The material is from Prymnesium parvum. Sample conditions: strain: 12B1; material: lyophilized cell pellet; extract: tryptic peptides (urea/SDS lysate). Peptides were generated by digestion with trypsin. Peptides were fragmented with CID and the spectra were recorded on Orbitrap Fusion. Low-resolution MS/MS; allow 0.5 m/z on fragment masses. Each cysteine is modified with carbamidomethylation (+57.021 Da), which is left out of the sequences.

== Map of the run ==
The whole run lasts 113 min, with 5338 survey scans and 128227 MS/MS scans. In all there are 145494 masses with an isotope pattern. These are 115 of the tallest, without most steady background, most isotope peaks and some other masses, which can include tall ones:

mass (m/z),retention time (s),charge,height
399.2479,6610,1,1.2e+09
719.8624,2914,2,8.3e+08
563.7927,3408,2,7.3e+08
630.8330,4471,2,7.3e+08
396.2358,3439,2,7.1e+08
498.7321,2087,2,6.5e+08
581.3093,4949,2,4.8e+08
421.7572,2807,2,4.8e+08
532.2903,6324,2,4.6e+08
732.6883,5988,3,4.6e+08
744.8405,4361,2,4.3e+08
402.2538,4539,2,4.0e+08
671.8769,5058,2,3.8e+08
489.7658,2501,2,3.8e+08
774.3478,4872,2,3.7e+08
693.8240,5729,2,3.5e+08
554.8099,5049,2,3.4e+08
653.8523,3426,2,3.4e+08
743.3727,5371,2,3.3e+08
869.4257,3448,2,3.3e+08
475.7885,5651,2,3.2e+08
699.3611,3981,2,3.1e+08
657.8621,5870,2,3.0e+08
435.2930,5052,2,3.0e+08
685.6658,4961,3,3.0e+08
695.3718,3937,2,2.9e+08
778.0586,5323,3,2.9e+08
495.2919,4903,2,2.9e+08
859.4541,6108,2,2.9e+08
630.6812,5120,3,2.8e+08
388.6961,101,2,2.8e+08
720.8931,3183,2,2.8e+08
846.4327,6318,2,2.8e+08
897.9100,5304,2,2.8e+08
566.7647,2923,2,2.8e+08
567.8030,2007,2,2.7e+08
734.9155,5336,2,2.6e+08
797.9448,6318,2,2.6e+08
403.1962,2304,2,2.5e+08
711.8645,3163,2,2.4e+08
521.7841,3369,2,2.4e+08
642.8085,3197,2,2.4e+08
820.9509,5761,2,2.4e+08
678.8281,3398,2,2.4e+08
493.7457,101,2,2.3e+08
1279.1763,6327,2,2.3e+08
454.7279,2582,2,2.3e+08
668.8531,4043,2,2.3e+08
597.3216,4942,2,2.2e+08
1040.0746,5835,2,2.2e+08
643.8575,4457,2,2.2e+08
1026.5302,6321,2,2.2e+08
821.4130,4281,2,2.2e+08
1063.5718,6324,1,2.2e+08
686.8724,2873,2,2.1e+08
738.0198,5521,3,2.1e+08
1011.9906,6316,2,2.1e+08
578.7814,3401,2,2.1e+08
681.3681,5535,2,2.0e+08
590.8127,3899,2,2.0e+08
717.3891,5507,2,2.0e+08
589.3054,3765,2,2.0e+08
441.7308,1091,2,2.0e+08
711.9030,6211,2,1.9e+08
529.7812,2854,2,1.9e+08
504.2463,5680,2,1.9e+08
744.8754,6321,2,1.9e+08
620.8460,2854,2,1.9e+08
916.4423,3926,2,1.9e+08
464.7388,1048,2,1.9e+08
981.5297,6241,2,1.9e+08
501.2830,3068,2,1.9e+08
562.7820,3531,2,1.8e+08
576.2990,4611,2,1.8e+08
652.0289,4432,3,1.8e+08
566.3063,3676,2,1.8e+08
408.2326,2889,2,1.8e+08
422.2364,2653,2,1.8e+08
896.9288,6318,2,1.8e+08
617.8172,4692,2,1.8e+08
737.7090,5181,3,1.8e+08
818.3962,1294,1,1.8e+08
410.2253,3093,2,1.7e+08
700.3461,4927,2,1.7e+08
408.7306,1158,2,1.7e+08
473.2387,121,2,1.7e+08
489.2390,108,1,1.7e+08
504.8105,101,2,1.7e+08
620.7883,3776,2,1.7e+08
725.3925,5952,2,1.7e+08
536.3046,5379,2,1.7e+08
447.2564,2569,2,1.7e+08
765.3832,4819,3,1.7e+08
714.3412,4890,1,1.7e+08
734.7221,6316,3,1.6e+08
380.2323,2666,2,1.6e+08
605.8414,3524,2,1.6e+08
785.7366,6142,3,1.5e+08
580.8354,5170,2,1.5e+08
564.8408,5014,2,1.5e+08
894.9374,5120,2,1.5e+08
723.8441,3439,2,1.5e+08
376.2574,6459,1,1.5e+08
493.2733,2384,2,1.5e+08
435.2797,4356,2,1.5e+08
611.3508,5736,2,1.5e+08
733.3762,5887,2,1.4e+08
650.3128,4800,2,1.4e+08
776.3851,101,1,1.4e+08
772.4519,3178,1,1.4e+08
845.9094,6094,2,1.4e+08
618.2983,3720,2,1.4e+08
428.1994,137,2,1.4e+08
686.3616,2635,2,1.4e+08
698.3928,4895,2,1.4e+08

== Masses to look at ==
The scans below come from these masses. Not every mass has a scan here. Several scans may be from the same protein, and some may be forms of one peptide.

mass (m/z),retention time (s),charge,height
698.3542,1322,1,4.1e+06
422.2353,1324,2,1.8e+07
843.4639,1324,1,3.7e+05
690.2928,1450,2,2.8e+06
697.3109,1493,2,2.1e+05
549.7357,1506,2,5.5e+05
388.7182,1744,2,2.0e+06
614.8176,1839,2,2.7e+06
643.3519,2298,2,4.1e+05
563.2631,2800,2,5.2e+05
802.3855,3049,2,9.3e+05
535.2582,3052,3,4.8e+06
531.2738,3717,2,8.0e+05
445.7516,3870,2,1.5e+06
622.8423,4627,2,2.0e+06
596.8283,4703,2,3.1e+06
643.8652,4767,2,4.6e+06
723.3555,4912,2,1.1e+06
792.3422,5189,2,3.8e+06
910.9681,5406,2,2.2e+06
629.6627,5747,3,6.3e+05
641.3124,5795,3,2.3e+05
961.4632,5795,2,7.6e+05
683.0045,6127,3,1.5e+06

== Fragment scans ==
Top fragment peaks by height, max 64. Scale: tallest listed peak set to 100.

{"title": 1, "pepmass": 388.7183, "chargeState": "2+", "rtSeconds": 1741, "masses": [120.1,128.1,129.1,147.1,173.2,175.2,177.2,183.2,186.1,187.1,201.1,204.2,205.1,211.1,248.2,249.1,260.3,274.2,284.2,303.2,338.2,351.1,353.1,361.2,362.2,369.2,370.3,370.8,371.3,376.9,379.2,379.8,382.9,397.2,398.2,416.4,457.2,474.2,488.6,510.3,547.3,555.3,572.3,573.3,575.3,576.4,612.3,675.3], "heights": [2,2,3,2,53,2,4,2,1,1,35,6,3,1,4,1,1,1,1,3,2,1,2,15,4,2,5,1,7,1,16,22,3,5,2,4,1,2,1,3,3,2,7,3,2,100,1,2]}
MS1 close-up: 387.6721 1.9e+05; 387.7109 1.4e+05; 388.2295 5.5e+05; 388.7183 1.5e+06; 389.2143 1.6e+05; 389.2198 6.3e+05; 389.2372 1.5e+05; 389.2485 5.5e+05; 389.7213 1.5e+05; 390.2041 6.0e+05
Labelled peaks: [(147.1, "y1"), (204.2, "y2"), (303.2, "y3"), (416.4, "y4"), (576.4, "y5"), (675.3, "y6"), (201.1, "b2"), (361.2, "b3"), (474.2, "b4"), (573.3, "b5"), (129.1, "y1-H2O"), (555.3, "b5-H2O"), (173.2, "a2"), (379.8, "prec-H2O^2+"), (362.2, "b3 13C")]
Ranked matches:
1. TVCLVGK, probability 99%

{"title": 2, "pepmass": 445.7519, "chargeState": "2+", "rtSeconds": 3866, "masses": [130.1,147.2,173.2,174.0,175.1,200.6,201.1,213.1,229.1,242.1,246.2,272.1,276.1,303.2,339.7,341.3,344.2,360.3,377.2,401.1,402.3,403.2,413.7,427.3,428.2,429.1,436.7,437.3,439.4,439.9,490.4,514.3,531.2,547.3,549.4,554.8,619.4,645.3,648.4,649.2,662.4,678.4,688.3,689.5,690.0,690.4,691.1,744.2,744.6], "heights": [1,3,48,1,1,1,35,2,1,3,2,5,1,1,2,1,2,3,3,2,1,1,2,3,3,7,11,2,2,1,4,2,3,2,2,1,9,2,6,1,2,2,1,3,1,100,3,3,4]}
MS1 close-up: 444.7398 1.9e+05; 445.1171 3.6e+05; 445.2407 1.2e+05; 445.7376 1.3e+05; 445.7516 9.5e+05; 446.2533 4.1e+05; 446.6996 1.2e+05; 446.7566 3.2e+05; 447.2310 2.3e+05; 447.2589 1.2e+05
Labelled peaks: [(147.2, "y1"), (377.2, "y3"), (490.4, "y4"), (619.4, "y5"), (690.4, "y6"), (201.1, "b2"), (272.1, "b3"), (401.1, "b4"), (514.3, "b5"), (744.6, "b7"), (360.3, "y3-NH3"), (173.2, "a2"), (436.7, "prec-H2O^2+")]
Ranked matches:
1. SLAEIMVK, probability 99%

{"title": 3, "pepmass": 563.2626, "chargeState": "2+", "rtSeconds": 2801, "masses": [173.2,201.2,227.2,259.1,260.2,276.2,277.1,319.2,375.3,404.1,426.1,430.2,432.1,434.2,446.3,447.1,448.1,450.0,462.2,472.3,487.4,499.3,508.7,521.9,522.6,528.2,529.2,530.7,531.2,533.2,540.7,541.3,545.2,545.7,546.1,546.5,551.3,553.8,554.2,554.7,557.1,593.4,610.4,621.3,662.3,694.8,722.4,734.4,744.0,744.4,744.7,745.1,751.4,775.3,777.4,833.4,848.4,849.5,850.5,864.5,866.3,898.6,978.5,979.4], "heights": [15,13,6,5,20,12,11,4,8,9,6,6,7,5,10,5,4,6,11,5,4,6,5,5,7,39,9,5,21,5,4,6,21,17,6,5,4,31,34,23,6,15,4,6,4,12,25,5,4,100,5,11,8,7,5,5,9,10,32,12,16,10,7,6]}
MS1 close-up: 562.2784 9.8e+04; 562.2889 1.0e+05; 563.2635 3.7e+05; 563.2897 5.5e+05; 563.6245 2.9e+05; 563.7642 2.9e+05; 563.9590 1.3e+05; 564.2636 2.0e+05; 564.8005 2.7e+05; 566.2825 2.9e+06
Labelled peaks: [(260.2, "y2"), (375.3, "y3"), (446.3, "y4"), (593.4, "y5"), (722.4, "y6"), (850.5, "y7"), (978.5, "y8"), (276.2, "b2"), (404.1, "b3"), (533.2, "b4"), (751.4, "b6"), (866.3, "b7"), (979.4, "b8"), (833.4, "y7-NH3"), (259.1, "b2-NH3"), (662.3, "b5-H2O"), (734.4, "b6-NH3"), (848.4, "b7-H2O"), (554.2, "prec-H2O^2+")]
Ranked matches:
1. M(+15.99)QQEFADLK, probability 99%

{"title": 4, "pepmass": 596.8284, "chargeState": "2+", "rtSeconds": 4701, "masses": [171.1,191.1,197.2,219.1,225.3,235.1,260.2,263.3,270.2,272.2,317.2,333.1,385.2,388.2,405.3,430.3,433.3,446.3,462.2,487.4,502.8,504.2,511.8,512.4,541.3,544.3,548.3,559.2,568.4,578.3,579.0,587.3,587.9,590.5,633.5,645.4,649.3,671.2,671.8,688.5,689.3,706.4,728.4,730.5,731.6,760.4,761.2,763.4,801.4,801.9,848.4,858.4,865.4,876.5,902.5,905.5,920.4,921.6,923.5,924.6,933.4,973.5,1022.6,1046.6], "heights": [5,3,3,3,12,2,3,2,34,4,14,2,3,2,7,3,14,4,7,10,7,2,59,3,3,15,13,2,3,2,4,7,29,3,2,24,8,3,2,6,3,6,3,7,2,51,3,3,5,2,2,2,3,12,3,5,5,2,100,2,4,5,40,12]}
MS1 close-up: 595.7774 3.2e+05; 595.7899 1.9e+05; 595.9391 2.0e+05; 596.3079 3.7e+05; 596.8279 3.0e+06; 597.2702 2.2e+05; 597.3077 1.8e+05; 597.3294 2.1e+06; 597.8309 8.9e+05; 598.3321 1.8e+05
Labelled peaks: [(260.2, "y2"), (317.2, "y3"), (430.3, "y4"), (487.4, "y5"), (544.3, "y6"), (645.4, "y7"), (760.4, "y8"), (923.5, "y9"), (1022.6, "y10"), (511.8, "y10^2+"), (568.4, "y11^2+"), (171.1, "b2"), (270.2, "b3"), (433.3, "b4"), (548.3, "b5"), (649.3, "b6"), (706.4, "b7"), (763.4, "b8"), (876.5, "b9"), (933.4, "b10"), (1046.6, "b11"), (858.4, "b9-H2O"), (405.3, "a4"), (848.4, "a9"), (587.9, "prec-H2O^2+"), (924.6, "y9 13C")]
Ranked matches:
1. GIVYDTGGLGLK, probability 99%

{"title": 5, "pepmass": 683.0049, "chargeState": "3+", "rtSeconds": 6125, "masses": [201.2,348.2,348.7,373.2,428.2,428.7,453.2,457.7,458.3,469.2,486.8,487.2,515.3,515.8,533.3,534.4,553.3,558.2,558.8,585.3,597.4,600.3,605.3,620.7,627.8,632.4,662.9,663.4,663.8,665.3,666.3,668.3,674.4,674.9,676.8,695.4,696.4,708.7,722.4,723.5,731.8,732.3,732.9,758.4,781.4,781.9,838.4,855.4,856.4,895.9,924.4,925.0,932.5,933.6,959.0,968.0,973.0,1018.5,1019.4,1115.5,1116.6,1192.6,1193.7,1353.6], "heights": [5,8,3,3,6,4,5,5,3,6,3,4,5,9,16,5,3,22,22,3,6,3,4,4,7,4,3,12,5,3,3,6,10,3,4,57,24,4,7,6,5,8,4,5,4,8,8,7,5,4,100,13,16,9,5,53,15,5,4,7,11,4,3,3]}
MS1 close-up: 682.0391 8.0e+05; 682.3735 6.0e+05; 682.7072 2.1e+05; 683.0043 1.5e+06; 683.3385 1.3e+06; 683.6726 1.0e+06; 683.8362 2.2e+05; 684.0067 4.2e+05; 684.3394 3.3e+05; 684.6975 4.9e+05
Labelled peaks: [(469.2, "y3"), (695.4, "y5"), (348.2, "y5^2+"), (855.4, "y6"), (428.2, "y6^2+"), (1018.5, "y7"), (1115.5, "y8"), (558.2, "y8^2+"), (663.4, "y10^2+"), (732.3, "y11^2+"), (924.4, "y15^2+"), (201.2, "b2"), (373.2, "b4"), (585.3, "b6"), (722.4, "b7"), (932.5, "b9"), (515.3, "b10^2+"), (1192.6, "b11"), (696.4, "y5 13C"), (856.4, "y6 13C"), (933.6, "b9 13C"), (1193.7, "b11 13C")]
Ranked matches:
1. LSGDLVHPLPYCPEFFR, probability 99%

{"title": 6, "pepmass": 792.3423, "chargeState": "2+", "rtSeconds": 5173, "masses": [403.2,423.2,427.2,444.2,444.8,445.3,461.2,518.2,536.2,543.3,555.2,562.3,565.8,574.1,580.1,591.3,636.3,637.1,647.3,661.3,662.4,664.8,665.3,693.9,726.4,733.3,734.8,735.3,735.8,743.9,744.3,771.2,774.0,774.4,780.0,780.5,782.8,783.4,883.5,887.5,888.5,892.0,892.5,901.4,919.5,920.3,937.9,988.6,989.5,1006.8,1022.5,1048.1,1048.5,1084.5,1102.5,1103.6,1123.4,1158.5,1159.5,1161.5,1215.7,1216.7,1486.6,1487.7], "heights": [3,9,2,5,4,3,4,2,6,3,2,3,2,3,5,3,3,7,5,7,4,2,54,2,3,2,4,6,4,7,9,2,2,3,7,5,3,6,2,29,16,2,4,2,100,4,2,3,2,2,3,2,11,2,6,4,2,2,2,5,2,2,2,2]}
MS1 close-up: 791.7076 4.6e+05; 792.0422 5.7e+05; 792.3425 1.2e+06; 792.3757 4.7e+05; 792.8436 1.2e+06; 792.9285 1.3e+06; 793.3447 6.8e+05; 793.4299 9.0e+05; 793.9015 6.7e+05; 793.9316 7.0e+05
Labelled peaks: [(423.2, "y3"), (647.3, "b5"), (1161.5, "b9"), (919.5, "y7-H2O"), (1048.5, "y8-H2O"), (783.4, "prec-H2O^2+"), (920.3, "y7-H2O 13C")]
Ranked matches:
1. NCSREERNDFEK, probability 90%

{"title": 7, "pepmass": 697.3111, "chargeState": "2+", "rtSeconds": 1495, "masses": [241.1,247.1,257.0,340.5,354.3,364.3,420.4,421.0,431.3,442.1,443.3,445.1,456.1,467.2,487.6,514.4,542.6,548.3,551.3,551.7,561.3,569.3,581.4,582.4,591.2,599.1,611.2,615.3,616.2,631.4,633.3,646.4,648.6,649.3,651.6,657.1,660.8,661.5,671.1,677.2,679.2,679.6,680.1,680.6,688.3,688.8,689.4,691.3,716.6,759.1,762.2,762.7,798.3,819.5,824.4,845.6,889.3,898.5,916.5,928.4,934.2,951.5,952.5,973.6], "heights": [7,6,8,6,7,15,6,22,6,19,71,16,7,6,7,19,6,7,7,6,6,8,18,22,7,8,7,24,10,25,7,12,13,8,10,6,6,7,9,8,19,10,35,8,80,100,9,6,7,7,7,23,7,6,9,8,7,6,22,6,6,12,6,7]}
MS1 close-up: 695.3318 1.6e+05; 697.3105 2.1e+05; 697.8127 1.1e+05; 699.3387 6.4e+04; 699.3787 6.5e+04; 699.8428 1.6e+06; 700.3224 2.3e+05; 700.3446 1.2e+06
Labelled peaks: [(443.3, "y4"), (514.4, "y5"), (615.3, "y6"), (633.3, "y11^2+"), (616.2, "b5"), (951.5, "b8"), (241.1, "b2-NH3"), (599.1, "b5-NH3"), (762.2, "b6-NH3"), (688.8, "prec-H2O^2+"), (952.5, "b8 13C")]
Ranked matches:
1. QEDENYTAPAQK, probability 90%

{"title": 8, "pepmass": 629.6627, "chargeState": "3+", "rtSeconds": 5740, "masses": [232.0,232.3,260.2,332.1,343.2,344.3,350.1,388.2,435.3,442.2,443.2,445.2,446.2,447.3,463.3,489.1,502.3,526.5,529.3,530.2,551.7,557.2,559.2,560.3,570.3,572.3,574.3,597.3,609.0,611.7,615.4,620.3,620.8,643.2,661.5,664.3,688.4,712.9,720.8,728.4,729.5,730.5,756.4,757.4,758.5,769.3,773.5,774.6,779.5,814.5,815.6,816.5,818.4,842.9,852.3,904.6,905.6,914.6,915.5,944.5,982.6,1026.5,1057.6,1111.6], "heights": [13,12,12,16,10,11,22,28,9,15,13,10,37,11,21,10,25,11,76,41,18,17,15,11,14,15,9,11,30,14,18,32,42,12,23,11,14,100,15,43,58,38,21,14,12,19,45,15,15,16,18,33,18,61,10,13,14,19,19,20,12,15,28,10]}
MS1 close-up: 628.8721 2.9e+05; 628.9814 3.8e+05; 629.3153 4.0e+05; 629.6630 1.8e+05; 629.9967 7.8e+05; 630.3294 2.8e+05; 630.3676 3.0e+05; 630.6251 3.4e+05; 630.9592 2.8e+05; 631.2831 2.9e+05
Labelled peaks: no assignments
Ranked matches: no peptide assigned

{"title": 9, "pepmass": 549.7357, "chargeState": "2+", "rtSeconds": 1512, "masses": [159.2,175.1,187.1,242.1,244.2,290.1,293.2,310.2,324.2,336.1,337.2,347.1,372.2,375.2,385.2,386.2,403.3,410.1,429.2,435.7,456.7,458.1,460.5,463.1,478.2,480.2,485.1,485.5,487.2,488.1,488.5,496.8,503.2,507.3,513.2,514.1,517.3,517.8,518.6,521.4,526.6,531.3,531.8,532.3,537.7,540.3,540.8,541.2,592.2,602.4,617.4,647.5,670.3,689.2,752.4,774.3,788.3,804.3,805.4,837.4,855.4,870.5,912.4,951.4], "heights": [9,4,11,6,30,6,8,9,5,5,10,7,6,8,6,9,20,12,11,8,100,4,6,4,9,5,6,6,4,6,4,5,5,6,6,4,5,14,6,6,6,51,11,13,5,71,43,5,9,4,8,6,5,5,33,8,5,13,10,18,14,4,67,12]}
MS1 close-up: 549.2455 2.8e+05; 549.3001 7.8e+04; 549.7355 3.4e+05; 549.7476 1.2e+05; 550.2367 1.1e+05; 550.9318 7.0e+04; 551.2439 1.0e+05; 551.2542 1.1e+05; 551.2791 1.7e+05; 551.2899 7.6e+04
Labelled peaks: [(244.2, "y2"), (372.2, "y4"), (429.2, "y5"), (592.2, "y6"), (752.4, "y7"), (912.4, "y8"), (456.7, "y8^2+"), (187.1, "b2"), (347.1, "b3"), (507.3, "b4"), (670.3, "b5"), (855.4, "b8"), (837.4, "b8-H2O"), (159.2, "a2"), (540.3, "prec-H2O^2+")]
Ranked matches:
1. SVCCYGGAPK, probability 99%

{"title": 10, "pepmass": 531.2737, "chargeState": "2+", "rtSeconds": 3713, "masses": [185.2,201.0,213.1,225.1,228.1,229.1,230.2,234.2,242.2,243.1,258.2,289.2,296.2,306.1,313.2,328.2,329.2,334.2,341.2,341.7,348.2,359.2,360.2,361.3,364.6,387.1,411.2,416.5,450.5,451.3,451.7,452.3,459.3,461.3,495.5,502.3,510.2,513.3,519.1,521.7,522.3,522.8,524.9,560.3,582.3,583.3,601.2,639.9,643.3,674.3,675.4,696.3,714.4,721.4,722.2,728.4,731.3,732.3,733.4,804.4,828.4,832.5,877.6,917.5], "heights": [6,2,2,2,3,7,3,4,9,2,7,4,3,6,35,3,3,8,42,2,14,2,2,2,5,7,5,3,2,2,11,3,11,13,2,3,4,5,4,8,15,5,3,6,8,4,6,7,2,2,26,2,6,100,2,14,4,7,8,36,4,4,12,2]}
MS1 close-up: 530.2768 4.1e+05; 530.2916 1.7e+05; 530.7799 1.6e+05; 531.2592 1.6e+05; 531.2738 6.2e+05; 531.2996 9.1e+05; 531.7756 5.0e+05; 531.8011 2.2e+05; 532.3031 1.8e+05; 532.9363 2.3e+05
Labelled peaks: [(234.2, "y2"), (348.2, "y3"), (461.3, "y4"), (560.3, "y5"), (675.4, "y6"), (804.4, "y7"), (917.5, "y8"), (459.3, "y8^2+"), (258.2, "b3"), (502.3, "b5"), (601.2, "b6"), (714.4, "b7"), (828.4, "b8"), (696.3, "b7-H2O"), (359.2, "a4"), (522.3, "prec-H2O^2+")]
Ranked matches:
1. SGIEDVINSK, probability 99%

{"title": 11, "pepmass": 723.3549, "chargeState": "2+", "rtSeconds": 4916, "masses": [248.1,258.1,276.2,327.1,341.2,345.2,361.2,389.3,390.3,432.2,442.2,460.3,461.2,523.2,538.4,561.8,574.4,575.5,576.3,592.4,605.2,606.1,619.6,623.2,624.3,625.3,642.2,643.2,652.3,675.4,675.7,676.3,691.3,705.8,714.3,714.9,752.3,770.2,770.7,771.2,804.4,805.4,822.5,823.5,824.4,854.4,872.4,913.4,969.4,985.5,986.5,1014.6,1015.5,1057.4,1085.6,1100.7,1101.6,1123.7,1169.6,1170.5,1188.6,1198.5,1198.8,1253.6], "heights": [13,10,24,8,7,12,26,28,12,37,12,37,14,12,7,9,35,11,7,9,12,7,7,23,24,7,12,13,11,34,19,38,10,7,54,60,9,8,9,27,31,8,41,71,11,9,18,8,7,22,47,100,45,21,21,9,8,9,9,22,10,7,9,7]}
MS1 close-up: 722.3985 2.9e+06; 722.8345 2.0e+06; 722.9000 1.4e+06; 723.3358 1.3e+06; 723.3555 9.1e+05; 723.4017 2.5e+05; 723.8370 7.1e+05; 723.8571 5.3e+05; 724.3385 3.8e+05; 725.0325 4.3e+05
Labelled peaks: [(592.4, "y6"), (804.4, "y8"), (1014.6, "y10"), (1085.6, "y11"), (1198.8, "y12"), (248.1, "b2"), (361.2, "b3"), (432.2, "b4"), (642.2, "b6"), (854.4, "b8"), (574.4, "y6-H2O"), (624.3, "b6-H2O"), (714.3, "prec-H2O^2+"), (575.5, "y6-H2O 13C"), (625.3, "b6-H2O 13C"), (805.4, "y8 13C"), (1015.5, "y10 13C")]
Ranked matches:
1. SCLAPLPDGGMLSK, probability 90%

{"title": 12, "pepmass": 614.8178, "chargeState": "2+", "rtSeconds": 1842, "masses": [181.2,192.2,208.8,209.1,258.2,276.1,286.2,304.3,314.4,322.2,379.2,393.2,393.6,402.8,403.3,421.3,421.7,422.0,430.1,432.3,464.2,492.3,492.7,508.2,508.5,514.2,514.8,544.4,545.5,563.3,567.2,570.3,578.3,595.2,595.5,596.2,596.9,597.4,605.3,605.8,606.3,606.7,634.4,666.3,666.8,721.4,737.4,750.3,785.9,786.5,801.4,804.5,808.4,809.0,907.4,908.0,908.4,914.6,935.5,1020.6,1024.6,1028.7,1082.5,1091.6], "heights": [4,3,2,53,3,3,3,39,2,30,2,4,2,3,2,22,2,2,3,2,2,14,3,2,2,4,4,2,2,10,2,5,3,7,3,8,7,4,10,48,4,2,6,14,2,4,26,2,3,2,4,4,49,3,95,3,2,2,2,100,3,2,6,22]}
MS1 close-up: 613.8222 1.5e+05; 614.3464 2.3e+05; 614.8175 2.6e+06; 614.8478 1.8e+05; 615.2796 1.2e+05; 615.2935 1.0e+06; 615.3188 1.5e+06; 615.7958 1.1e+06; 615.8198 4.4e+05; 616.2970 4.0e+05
Labelled peaks: [(276.1, "y2"), (508.2, "y4"), (595.2, "y5"), (666.3, "y6"), (737.4, "y7"), (808.4, "y8"), (907.4, "y9"), (1020.6, "y10"), (1091.6, "y11"), (209.1, "b2"), (322.2, "b3"), (421.3, "b4"), (492.3, "b5"), (563.3, "b6"), (634.4, "b7"), (721.4, "b8"), (1082.5, "b11"), (258.2, "y2-H2O"), (578.3, "y5-NH3"), (304.3, "b3-H2O"), (403.3, "b4-H2O"), (804.5, "b9-H2O"), (935.5, "b10-H2O"), (181.2, "a2"), (393.2, "a4"), (605.8, "prec-H2O^2+")]
Ranked matches:
1. HAIVAAASTMEK, probability 99%

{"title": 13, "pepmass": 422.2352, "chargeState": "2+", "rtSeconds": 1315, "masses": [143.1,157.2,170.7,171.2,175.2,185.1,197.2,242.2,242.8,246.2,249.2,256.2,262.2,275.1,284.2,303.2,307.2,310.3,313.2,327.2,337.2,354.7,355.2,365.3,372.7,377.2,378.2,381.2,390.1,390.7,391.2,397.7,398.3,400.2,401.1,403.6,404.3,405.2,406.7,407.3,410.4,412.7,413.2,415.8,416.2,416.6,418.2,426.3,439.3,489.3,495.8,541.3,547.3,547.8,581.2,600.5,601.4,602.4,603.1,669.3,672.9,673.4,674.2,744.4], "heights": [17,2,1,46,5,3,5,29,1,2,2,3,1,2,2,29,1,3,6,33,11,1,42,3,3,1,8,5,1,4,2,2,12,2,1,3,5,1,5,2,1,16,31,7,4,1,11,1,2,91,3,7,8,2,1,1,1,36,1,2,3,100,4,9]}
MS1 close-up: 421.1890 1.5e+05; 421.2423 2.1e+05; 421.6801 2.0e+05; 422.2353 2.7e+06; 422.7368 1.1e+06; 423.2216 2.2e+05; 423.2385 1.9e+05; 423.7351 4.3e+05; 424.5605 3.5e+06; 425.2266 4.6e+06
Labelled peaks: [(175.2, "y1"), (246.2, "y2"), (303.2, "y3"), (418.2, "y4"), (489.3, "y5"), (602.4, "y6"), (673.4, "y7"), (744.4, "y8"), (372.7, "y8^2+"), (171.2, "b2"), (242.2, "b3"), (355.2, "b4"), (541.3, "b6"), (669.3, "b8"), (143.1, "a2"), (398.3, "a5"), (337.2, "y7^2+ or b4-H2O"), (413.2, "prec-H2O^2+")]
Ranked matches:
1. VAALADGAR, probability 99%

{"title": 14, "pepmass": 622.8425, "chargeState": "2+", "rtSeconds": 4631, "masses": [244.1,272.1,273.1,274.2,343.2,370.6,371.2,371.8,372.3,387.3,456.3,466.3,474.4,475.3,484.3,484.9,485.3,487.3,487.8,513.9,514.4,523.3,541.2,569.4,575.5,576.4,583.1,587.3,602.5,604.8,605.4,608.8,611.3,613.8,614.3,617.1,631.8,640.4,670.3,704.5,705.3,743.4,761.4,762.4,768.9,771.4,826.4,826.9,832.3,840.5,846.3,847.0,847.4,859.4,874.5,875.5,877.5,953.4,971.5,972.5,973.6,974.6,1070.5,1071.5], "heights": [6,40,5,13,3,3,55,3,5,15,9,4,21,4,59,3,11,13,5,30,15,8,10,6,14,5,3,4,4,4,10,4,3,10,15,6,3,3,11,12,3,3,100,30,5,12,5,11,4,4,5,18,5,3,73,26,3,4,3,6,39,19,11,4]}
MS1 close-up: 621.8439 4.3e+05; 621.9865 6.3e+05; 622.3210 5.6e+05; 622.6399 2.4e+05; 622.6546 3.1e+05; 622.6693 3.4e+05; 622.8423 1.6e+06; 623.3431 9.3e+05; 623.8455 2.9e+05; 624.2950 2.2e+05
Labelled peaks: [(274.2, "y2"), (387.3, "y3"), (474.4, "y4"), (575.5, "y5"), (704.5, "y6"), (761.4, "y7"), (874.5, "y8"), (973.6, "y9"), (487.3, "y9^2+"), (272.1, "b3"), (371.2, "b4"), (484.3, "b5"), (541.2, "b6"), (670.3, "b7"), (771.4, "b8"), (971.5, "b10"), (1070.5, "b11"), (466.3, "b5-H2O"), (523.3, "b6-H2O"), (840.5, "b9-H2O"), (953.4, "b10-H2O"), (244.1, "a3"), (343.2, "a4"), (456.3, "a5 or y4-H2O"), (613.8, "prec-H2O^2+"), (475.3, "y4 13C"), (576.4, "y5 13C"), (705.3, "y6 13C"), (762.4, "y7 13C"), (875.5, "y8 13C"), (974.6, "y9 13C"), (1071.5, "b11 13C")]
Ranked matches:
1. DGVVIGETSLVR, probability 99%

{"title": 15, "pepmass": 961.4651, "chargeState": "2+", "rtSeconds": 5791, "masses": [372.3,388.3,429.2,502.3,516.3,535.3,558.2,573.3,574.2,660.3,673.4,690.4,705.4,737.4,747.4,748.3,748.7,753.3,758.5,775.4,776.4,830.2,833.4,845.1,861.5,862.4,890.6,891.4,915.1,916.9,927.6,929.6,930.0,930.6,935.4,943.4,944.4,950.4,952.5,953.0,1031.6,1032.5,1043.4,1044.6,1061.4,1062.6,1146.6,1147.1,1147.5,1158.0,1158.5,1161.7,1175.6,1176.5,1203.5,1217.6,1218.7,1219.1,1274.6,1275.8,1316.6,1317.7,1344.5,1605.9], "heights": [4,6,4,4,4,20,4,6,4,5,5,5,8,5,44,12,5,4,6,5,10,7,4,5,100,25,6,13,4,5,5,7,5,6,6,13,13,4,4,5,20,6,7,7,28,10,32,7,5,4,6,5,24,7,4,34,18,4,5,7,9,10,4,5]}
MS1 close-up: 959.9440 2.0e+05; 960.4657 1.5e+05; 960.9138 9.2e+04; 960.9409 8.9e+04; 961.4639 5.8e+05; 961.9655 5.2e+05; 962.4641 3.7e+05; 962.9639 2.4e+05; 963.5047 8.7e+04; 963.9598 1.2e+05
Labelled peaks: [(388.3, "y4"), (535.3, "y5"), (747.4, "y7"), (861.5, "y8"), (1031.6, "y10"), (516.3, "y10^2+"), (1146.6, "y11"), (1217.6, "y12"), (1316.6, "y13"), (372.3, "b3"), (705.4, "b6"), (776.4, "b7"), (891.4, "b8"), (1061.4, "b10"), (1175.6, "b11"), (1605.9, "b15"), (943.4, "y9-NH3"), (758.5, "b7-H2O"), (944.4, "b9-H2O"), (1158.5, "b11-NH3"), (952.5, "prec-H2O^2+"), (748.3, "y7 13C"), (862.4, "y8 13C"), (1032.5, "y10 13C"), (1062.6, "b10 13C"), (1176.5, "b11 13C"), (1218.7, "y12 13C")]
Ranked matches:
1. LEESFVADAVNPDFAAAR, probability 99%

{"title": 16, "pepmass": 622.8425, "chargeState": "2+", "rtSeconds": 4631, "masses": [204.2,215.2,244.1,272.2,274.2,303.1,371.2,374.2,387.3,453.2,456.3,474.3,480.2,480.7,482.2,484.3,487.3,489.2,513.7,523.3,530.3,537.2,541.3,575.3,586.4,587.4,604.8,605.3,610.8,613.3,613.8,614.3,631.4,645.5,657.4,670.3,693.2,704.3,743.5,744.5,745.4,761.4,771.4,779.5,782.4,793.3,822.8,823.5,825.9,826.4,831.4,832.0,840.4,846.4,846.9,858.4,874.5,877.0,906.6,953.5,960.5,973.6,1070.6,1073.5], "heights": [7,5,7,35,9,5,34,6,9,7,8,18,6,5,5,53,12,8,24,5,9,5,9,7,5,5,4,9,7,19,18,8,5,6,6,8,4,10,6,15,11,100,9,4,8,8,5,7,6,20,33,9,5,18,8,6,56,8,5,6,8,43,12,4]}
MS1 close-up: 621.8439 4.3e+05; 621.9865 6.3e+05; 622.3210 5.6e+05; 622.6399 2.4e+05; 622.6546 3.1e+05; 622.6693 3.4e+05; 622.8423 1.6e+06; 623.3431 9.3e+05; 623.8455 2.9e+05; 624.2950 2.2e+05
Same precursor as scan 14 and at about the same time. Recurring here: scan 14's y3, y4, y5, y6, y7, y8, y9 and y9^2+.
Labelled peaks: [(274.2, "y2"), (387.3, "y3"), (474.3, "y4"), (575.3, "y5"), (704.3, "y6"), (761.4, "y7"), (874.5, "y8"), (973.6, "y9"), (487.3, "y9^2+"), (272.2, "b3"), (371.2, "b4"), (484.3, "b5"), (541.3, "b6"), (670.3, "b7"), (771.4, "b8"), (858.4, "b9"), (1070.6, "b11"), (744.5, "y7-NH3"), (523.3, "b6-H2O"), (840.4, "b9-H2O"), (953.5, "b10-H2O"), (244.1, "a3"), (456.3, "a5"), (613.8, "prec-H2O^2+")]
Ranked matches:
1. DGVVIGETSLVR, probability 99%

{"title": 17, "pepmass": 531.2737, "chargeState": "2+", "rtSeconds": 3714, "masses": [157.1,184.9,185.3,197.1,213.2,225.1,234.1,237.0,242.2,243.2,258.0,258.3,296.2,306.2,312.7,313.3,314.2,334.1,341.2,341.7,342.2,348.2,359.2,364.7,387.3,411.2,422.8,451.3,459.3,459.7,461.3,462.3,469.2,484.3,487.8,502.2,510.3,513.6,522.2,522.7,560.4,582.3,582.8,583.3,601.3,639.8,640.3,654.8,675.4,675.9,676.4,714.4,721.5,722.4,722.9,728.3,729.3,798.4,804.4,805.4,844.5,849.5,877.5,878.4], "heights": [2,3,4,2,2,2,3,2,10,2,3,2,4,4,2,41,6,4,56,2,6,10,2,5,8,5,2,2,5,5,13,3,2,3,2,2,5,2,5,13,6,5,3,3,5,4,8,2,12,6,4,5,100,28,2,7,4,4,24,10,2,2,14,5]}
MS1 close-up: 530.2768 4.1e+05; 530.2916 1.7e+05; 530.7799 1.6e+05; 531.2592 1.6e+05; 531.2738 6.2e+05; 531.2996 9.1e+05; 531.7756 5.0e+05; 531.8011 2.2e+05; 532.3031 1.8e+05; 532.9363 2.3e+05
Same precursor as scan 10 and at about the same time. Shared peaks include that scan's b6, b7, y2, y3, y4, y5, y6 and y7.
Labelled peaks: [(234.1, "y2"), (348.2, "y3"), (461.3, "y4"), (560.4, "y5"), (675.4, "y6"), (804.4, "y7"), (258.3, "b3"), (387.3, "b4"), (502.2, "b5"), (601.3, "b6"), (714.4, "b7"), (484.3, "b5-H2O"), (359.2, "a4"), (462.3, "y4 13C"), (805.4, "y7 13C")]
Ranked matches:
1. SGIEDVINSK, probability 99%

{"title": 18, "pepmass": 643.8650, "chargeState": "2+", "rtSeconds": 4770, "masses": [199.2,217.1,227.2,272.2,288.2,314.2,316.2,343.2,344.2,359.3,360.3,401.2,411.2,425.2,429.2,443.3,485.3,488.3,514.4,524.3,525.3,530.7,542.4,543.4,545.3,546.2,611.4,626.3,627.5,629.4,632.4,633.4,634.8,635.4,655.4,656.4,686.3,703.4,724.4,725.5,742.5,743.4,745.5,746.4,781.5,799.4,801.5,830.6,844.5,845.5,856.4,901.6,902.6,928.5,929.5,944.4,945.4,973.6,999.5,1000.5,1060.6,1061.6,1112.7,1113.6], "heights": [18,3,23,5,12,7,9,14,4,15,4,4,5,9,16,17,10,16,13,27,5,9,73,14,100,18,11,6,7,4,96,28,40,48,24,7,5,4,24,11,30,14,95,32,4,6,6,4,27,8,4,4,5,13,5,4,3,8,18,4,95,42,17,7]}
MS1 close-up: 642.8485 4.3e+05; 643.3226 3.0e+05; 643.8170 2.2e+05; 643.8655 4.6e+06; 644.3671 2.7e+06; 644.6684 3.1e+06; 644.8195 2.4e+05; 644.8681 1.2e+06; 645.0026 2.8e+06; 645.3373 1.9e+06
Labelled peaks: [(288.2, "y2"), (359.3, "y3"), (488.3, "y4"), (545.3, "y5"), (632.4, "y6"), (745.5, "y7"), (844.5, "y8"), (973.6, "y9"), (1060.6, "y10"), (227.2, "b2"), (314.2, "b3"), (443.3, "b4"), (542.4, "b5"), (655.4, "b6"), (742.5, "b7"), (799.4, "b8"), (928.5, "b9"), (999.5, "b10"), (1112.7, "b11"), (425.2, "b4-H2O"), (524.3, "b5-H2O"), (724.4, "b7-H2O"), (781.5, "b8-H2O"), (199.2, "a2"), (514.4, "a5"), (627.5, "a6"), (634.8, "prec-H2O^2+"), (360.3, "y3 13C"), (543.4, "b5 13C"), (546.2, "y5 13C"), (633.4, "y6 13C"), (656.4, "b6 13C"), (725.5, "b7-H2O 13C"), (743.4, "b7 13C"), (746.4, "y7 13C"), (845.5, "y8 13C"), (929.5, "b9 13C"), (1000.5, "b10 13C"), (1061.6, "y10 13C"), (1113.6, "b11 13C")]
Ranked matches:
1. IISEVISGEALR, probability 99%

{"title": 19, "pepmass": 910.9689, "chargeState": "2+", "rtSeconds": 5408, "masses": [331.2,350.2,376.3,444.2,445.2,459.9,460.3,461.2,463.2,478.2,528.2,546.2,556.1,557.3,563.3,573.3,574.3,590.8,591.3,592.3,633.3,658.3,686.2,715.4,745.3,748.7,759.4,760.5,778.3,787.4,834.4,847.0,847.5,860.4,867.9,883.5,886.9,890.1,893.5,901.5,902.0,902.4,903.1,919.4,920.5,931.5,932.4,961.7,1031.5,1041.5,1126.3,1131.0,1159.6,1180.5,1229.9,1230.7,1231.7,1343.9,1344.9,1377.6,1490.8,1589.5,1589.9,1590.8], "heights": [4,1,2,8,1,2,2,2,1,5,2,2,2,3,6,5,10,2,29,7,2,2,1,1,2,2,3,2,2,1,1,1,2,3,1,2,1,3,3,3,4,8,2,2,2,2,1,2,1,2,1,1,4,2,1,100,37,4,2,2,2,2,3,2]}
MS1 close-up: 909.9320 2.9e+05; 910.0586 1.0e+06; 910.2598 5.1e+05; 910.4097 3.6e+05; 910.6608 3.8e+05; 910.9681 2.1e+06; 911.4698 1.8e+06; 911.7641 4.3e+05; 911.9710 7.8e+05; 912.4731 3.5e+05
Labelled peaks: [(331.2, "y3"), (444.2, "y4"), (557.3, "y5"), (759.4, "y7"), (860.4, "y8"), (1230.7, "y12"), (478.2, "b4"), (591.3, "b5"), (1377.6, "b13"), (1589.9, "b15"), (460.3, "b4-H2O"), (573.3, "b5-H2O"), (574.3, "b5-NH3"), (563.3, "a5"), (902.0, "prec-H2O^2+"), (445.2, "y4 13C"), (592.3, "b5 13C"), (1231.7, "y12 13C"), (1590.8, "b15 13C")]
Ranked matches:
1. FDSQIPSDATTTILVGR, probability 99%

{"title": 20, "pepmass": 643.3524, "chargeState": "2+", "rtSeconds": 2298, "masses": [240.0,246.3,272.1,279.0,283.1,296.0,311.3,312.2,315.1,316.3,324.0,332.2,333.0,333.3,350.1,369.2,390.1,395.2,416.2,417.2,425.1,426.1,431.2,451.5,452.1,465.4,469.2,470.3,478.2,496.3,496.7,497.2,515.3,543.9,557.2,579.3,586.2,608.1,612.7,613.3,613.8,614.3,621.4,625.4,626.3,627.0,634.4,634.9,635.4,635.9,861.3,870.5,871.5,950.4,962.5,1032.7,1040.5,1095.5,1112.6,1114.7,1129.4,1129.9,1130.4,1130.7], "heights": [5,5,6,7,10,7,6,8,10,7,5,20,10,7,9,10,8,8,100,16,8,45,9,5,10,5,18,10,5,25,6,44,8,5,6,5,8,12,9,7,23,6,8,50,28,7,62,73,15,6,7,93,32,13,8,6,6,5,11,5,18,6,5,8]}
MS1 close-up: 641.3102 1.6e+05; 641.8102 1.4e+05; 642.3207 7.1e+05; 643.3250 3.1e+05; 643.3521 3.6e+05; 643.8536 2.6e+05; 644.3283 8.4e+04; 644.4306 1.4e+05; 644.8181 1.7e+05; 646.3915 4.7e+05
Labelled peaks: no assignments
Ranked matches: none found

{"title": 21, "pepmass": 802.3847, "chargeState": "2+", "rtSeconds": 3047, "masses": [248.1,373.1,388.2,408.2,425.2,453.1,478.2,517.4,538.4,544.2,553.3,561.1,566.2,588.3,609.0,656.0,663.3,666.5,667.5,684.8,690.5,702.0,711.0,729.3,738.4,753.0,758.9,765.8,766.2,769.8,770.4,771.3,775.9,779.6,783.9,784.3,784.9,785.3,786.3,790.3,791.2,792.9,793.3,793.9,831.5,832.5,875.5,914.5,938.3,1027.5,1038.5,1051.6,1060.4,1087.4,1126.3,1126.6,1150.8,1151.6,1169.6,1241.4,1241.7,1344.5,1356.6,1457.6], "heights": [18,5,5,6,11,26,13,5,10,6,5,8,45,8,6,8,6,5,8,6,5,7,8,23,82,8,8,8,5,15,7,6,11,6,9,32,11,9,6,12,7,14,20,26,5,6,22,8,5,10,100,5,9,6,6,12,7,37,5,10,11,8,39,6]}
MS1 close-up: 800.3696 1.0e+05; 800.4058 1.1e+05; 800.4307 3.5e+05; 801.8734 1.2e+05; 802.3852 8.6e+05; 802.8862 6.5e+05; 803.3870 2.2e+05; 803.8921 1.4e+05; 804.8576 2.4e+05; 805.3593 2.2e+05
Labelled peaks: [(248.1, "y2"), (478.2, "y4"), (690.5, "y6"), (875.5, "y8"), (1038.5, "y9"), (1151.6, "y10"), (702.0, "y12^2+"), (758.9, "y13^2+"), (453.1, "b4"), (566.2, "b5"), (729.3, "b6"), (786.3, "b7"), (914.5, "b8"), (1027.5, "b9"), (1126.6, "b10"), (1241.7, "b11"), (1356.6, "b12"), (1457.6, "b13"), (425.2, "a4"), (538.4, "a5"), (793.3, "prec-H2O^2+")]
Ranked matches:
1. SNNHIYGQIVDDTK, probability 99%

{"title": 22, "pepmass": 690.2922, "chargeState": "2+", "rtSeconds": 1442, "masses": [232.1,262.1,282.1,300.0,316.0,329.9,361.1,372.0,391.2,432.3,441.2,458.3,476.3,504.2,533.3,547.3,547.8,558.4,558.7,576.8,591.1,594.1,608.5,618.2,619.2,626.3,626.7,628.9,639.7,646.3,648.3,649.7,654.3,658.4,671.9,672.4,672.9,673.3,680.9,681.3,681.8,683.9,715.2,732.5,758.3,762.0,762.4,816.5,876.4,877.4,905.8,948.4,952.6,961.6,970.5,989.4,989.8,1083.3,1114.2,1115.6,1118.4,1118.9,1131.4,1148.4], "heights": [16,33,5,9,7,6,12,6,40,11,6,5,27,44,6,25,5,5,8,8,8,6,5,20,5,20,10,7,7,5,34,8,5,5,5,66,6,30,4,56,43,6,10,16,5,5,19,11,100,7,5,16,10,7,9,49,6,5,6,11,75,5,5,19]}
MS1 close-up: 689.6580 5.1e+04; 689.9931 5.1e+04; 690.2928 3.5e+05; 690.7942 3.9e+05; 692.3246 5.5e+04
Labelled peaks: [(232.1, "y2"), (361.1, "y3"), (432.3, "y4"), (547.3, "y5"), (648.3, "y6"), (762.4, "y7"), (876.4, "y8"), (989.4, "y9"), (1118.4, "y10"), (262.1, "b2"), (391.2, "b3"), (504.2, "b4"), (618.2, "b5"), (948.4, "b8"), (1148.4, "b10"), (715.2, "b6-NH3"), (1131.4, "b10-NH3"), (476.3, "a4"), (681.3, "prec-H2O^2+"), (619.2, "b5 13C"), (877.4, "y8 13C")]
Ranked matches:
1. TCEINNTDAEGR, probability 99%

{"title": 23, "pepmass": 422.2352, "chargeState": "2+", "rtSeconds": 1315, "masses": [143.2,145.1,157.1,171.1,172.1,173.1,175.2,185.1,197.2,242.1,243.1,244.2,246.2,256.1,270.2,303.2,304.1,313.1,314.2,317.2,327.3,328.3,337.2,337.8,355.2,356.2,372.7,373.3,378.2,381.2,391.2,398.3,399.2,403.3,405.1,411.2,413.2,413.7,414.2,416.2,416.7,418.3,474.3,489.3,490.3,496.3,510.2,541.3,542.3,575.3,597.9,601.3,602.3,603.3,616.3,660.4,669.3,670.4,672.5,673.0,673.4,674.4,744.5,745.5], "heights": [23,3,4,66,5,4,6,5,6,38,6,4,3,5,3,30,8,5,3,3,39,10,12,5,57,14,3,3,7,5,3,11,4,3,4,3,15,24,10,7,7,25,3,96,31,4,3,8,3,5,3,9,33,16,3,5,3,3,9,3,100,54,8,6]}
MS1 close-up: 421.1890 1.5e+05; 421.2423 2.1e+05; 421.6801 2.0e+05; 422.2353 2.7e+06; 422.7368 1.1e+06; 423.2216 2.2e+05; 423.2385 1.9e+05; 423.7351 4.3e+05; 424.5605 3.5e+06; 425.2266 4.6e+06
The same precursor as scan 13 and at about the same time. Recurring here: that scan's b8, y1, y2, y3, y4, y5, y6 and y7.
Labelled peaks: [(175.2, "y1"), (246.2, "y2"), (303.2, "y3"), (418.3, "y4"), (489.3, "y5"), (602.3, "y6"), (673.4, "y7"), (171.1, "b2"), (242.1, "b3"), (355.2, "b4"), (541.3, "b6"), (669.3, "b8"), (157.1, "y1-H2O"), (143.2, "a2"), (398.3, "a5"), (337.2, "b4-H2O or y7^2+"), (413.2, "prec-H2O^2+"), (356.2, "b4 13C"), (490.3, "y5 13C"), (542.3, "b6 13C"), (603.3, "y6 13C"), (674.4, "y7 13C")]
Ranked matches:
1. VAALADGAR, probability 99%

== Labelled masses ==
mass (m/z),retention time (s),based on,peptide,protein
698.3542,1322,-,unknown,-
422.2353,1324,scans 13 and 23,VAALADGAR,Large ribosomal subunit protein uL18c (A0AB34K4W4)
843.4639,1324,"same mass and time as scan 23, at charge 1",VAALADGAR,Large ribosomal subunit protein uL18c (A0AB34K4W4)
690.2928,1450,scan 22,TCEINNTDAEGR,Cytosol aminopeptidase domain-containing protein (A0AB34J5C9)
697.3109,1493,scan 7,QEDENYTAPAQK,Crooked neck-like protein 1 (A0AB34IIZ3)
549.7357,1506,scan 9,SVCCYGGAPK,RNA helicase (A0AB34JG25)
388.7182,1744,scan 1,TVCLVGK,Cytosol aminopeptidase domain-containing protein (A0AB34J5C9)
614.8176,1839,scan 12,HAIVAAASTMEK,Large ribosomal subunit protein uL18c (A0AB34K4W4)
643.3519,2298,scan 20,unknown,-
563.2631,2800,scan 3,M(+15.99)QQEFADLK,Phosphomannomutase (A0AB34JSZ5)
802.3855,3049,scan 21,SNNHIYGQIVDDTK,Large ribosomal subunit protein uL18c (A0AB34K4W4)
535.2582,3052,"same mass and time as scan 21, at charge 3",SNNHIYGQIVDDTK,Large ribosomal subunit protein uL18c (A0AB34K4W4)
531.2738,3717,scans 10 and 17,SGIEDVINSK,Crooked neck-like protein 1 (A0AB34IIZ3)
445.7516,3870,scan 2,SLAEIMVK,RNA helicase (A0AB34JG25)
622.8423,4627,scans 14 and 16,DGVVIGETSLVR,Phosphomannomutase (A0AB34JSZ5)
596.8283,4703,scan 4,GIVYDTGGLGLK,Cytosol aminopeptidase domain-containing protein (A0AB34J5C9)
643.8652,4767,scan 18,IISEVISGEALR,Cytosol aminopeptidase domain-containing protein (A0AB34J5C9)
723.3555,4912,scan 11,SCLAPLPDGGMLSK,RNA helicase (A0AB34JG25)
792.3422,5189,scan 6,NCSREERNDFEK,Phosphomannomutase (A0AB34JSZ5)
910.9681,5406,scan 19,FDSQIPSDATTTILVGR,Cytosol aminopeptidase domain-containing protein (A0AB34J5C9)
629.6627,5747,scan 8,unknown,-
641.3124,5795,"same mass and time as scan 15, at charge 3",LEESFVADAVNPDFAAAR,Crooked neck-like protein 1 (A0AB34IIZ3)
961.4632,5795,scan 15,LEESFVADAVNPDFAAAR,Crooked neck-like protein 1 (A0AB34IIZ3)
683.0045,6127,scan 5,LSGDLVHPLPYCPEFFR,Cytosol aminopeptidase domain-containing protein (A0AB34J5C9)

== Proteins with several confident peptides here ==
- Scans 1, 4, 5, 18, 19 and 22: 6 peptides of Cytosol aminopeptidase domain-containing protein (AB1Y20_005256, A0AB34J5C9). These scans cover residues 63-79, 272-283, 316-334, 398-409 and 474-490 of its 565 residues.
- Scans 2, 9 and 11: 3 peptides of RNA helicase (AB1Y20_023078, A0AB34JG25). These scans cover residues 231-240, 488-495 and 521-534 of its 719 residues.
- Scans 3, 6, 14 and 16: 3 peptides of Phosphomannomutase (AB1Y20_019618, A0AB34JSZ5). These scans cover residues 77-88, 134-145 and 160-168 of its 260 residues.
- Scans 7, 10, 15 and 17: 3 peptides of Crooked neck-like protein 1 (AB1Y20_011725, A0AB34IIZ3). These scans cover residues 30-41, 294-303 and 328-345 of its 673 residues.
- Scans 12, 13, 21 and 23: 3 peptides of Large ribosomal subunit protein uL18c (AB1Y20_009678, A0AB34K4W4). These scans cover residues 61-86 and 133-141 of its 147 residues.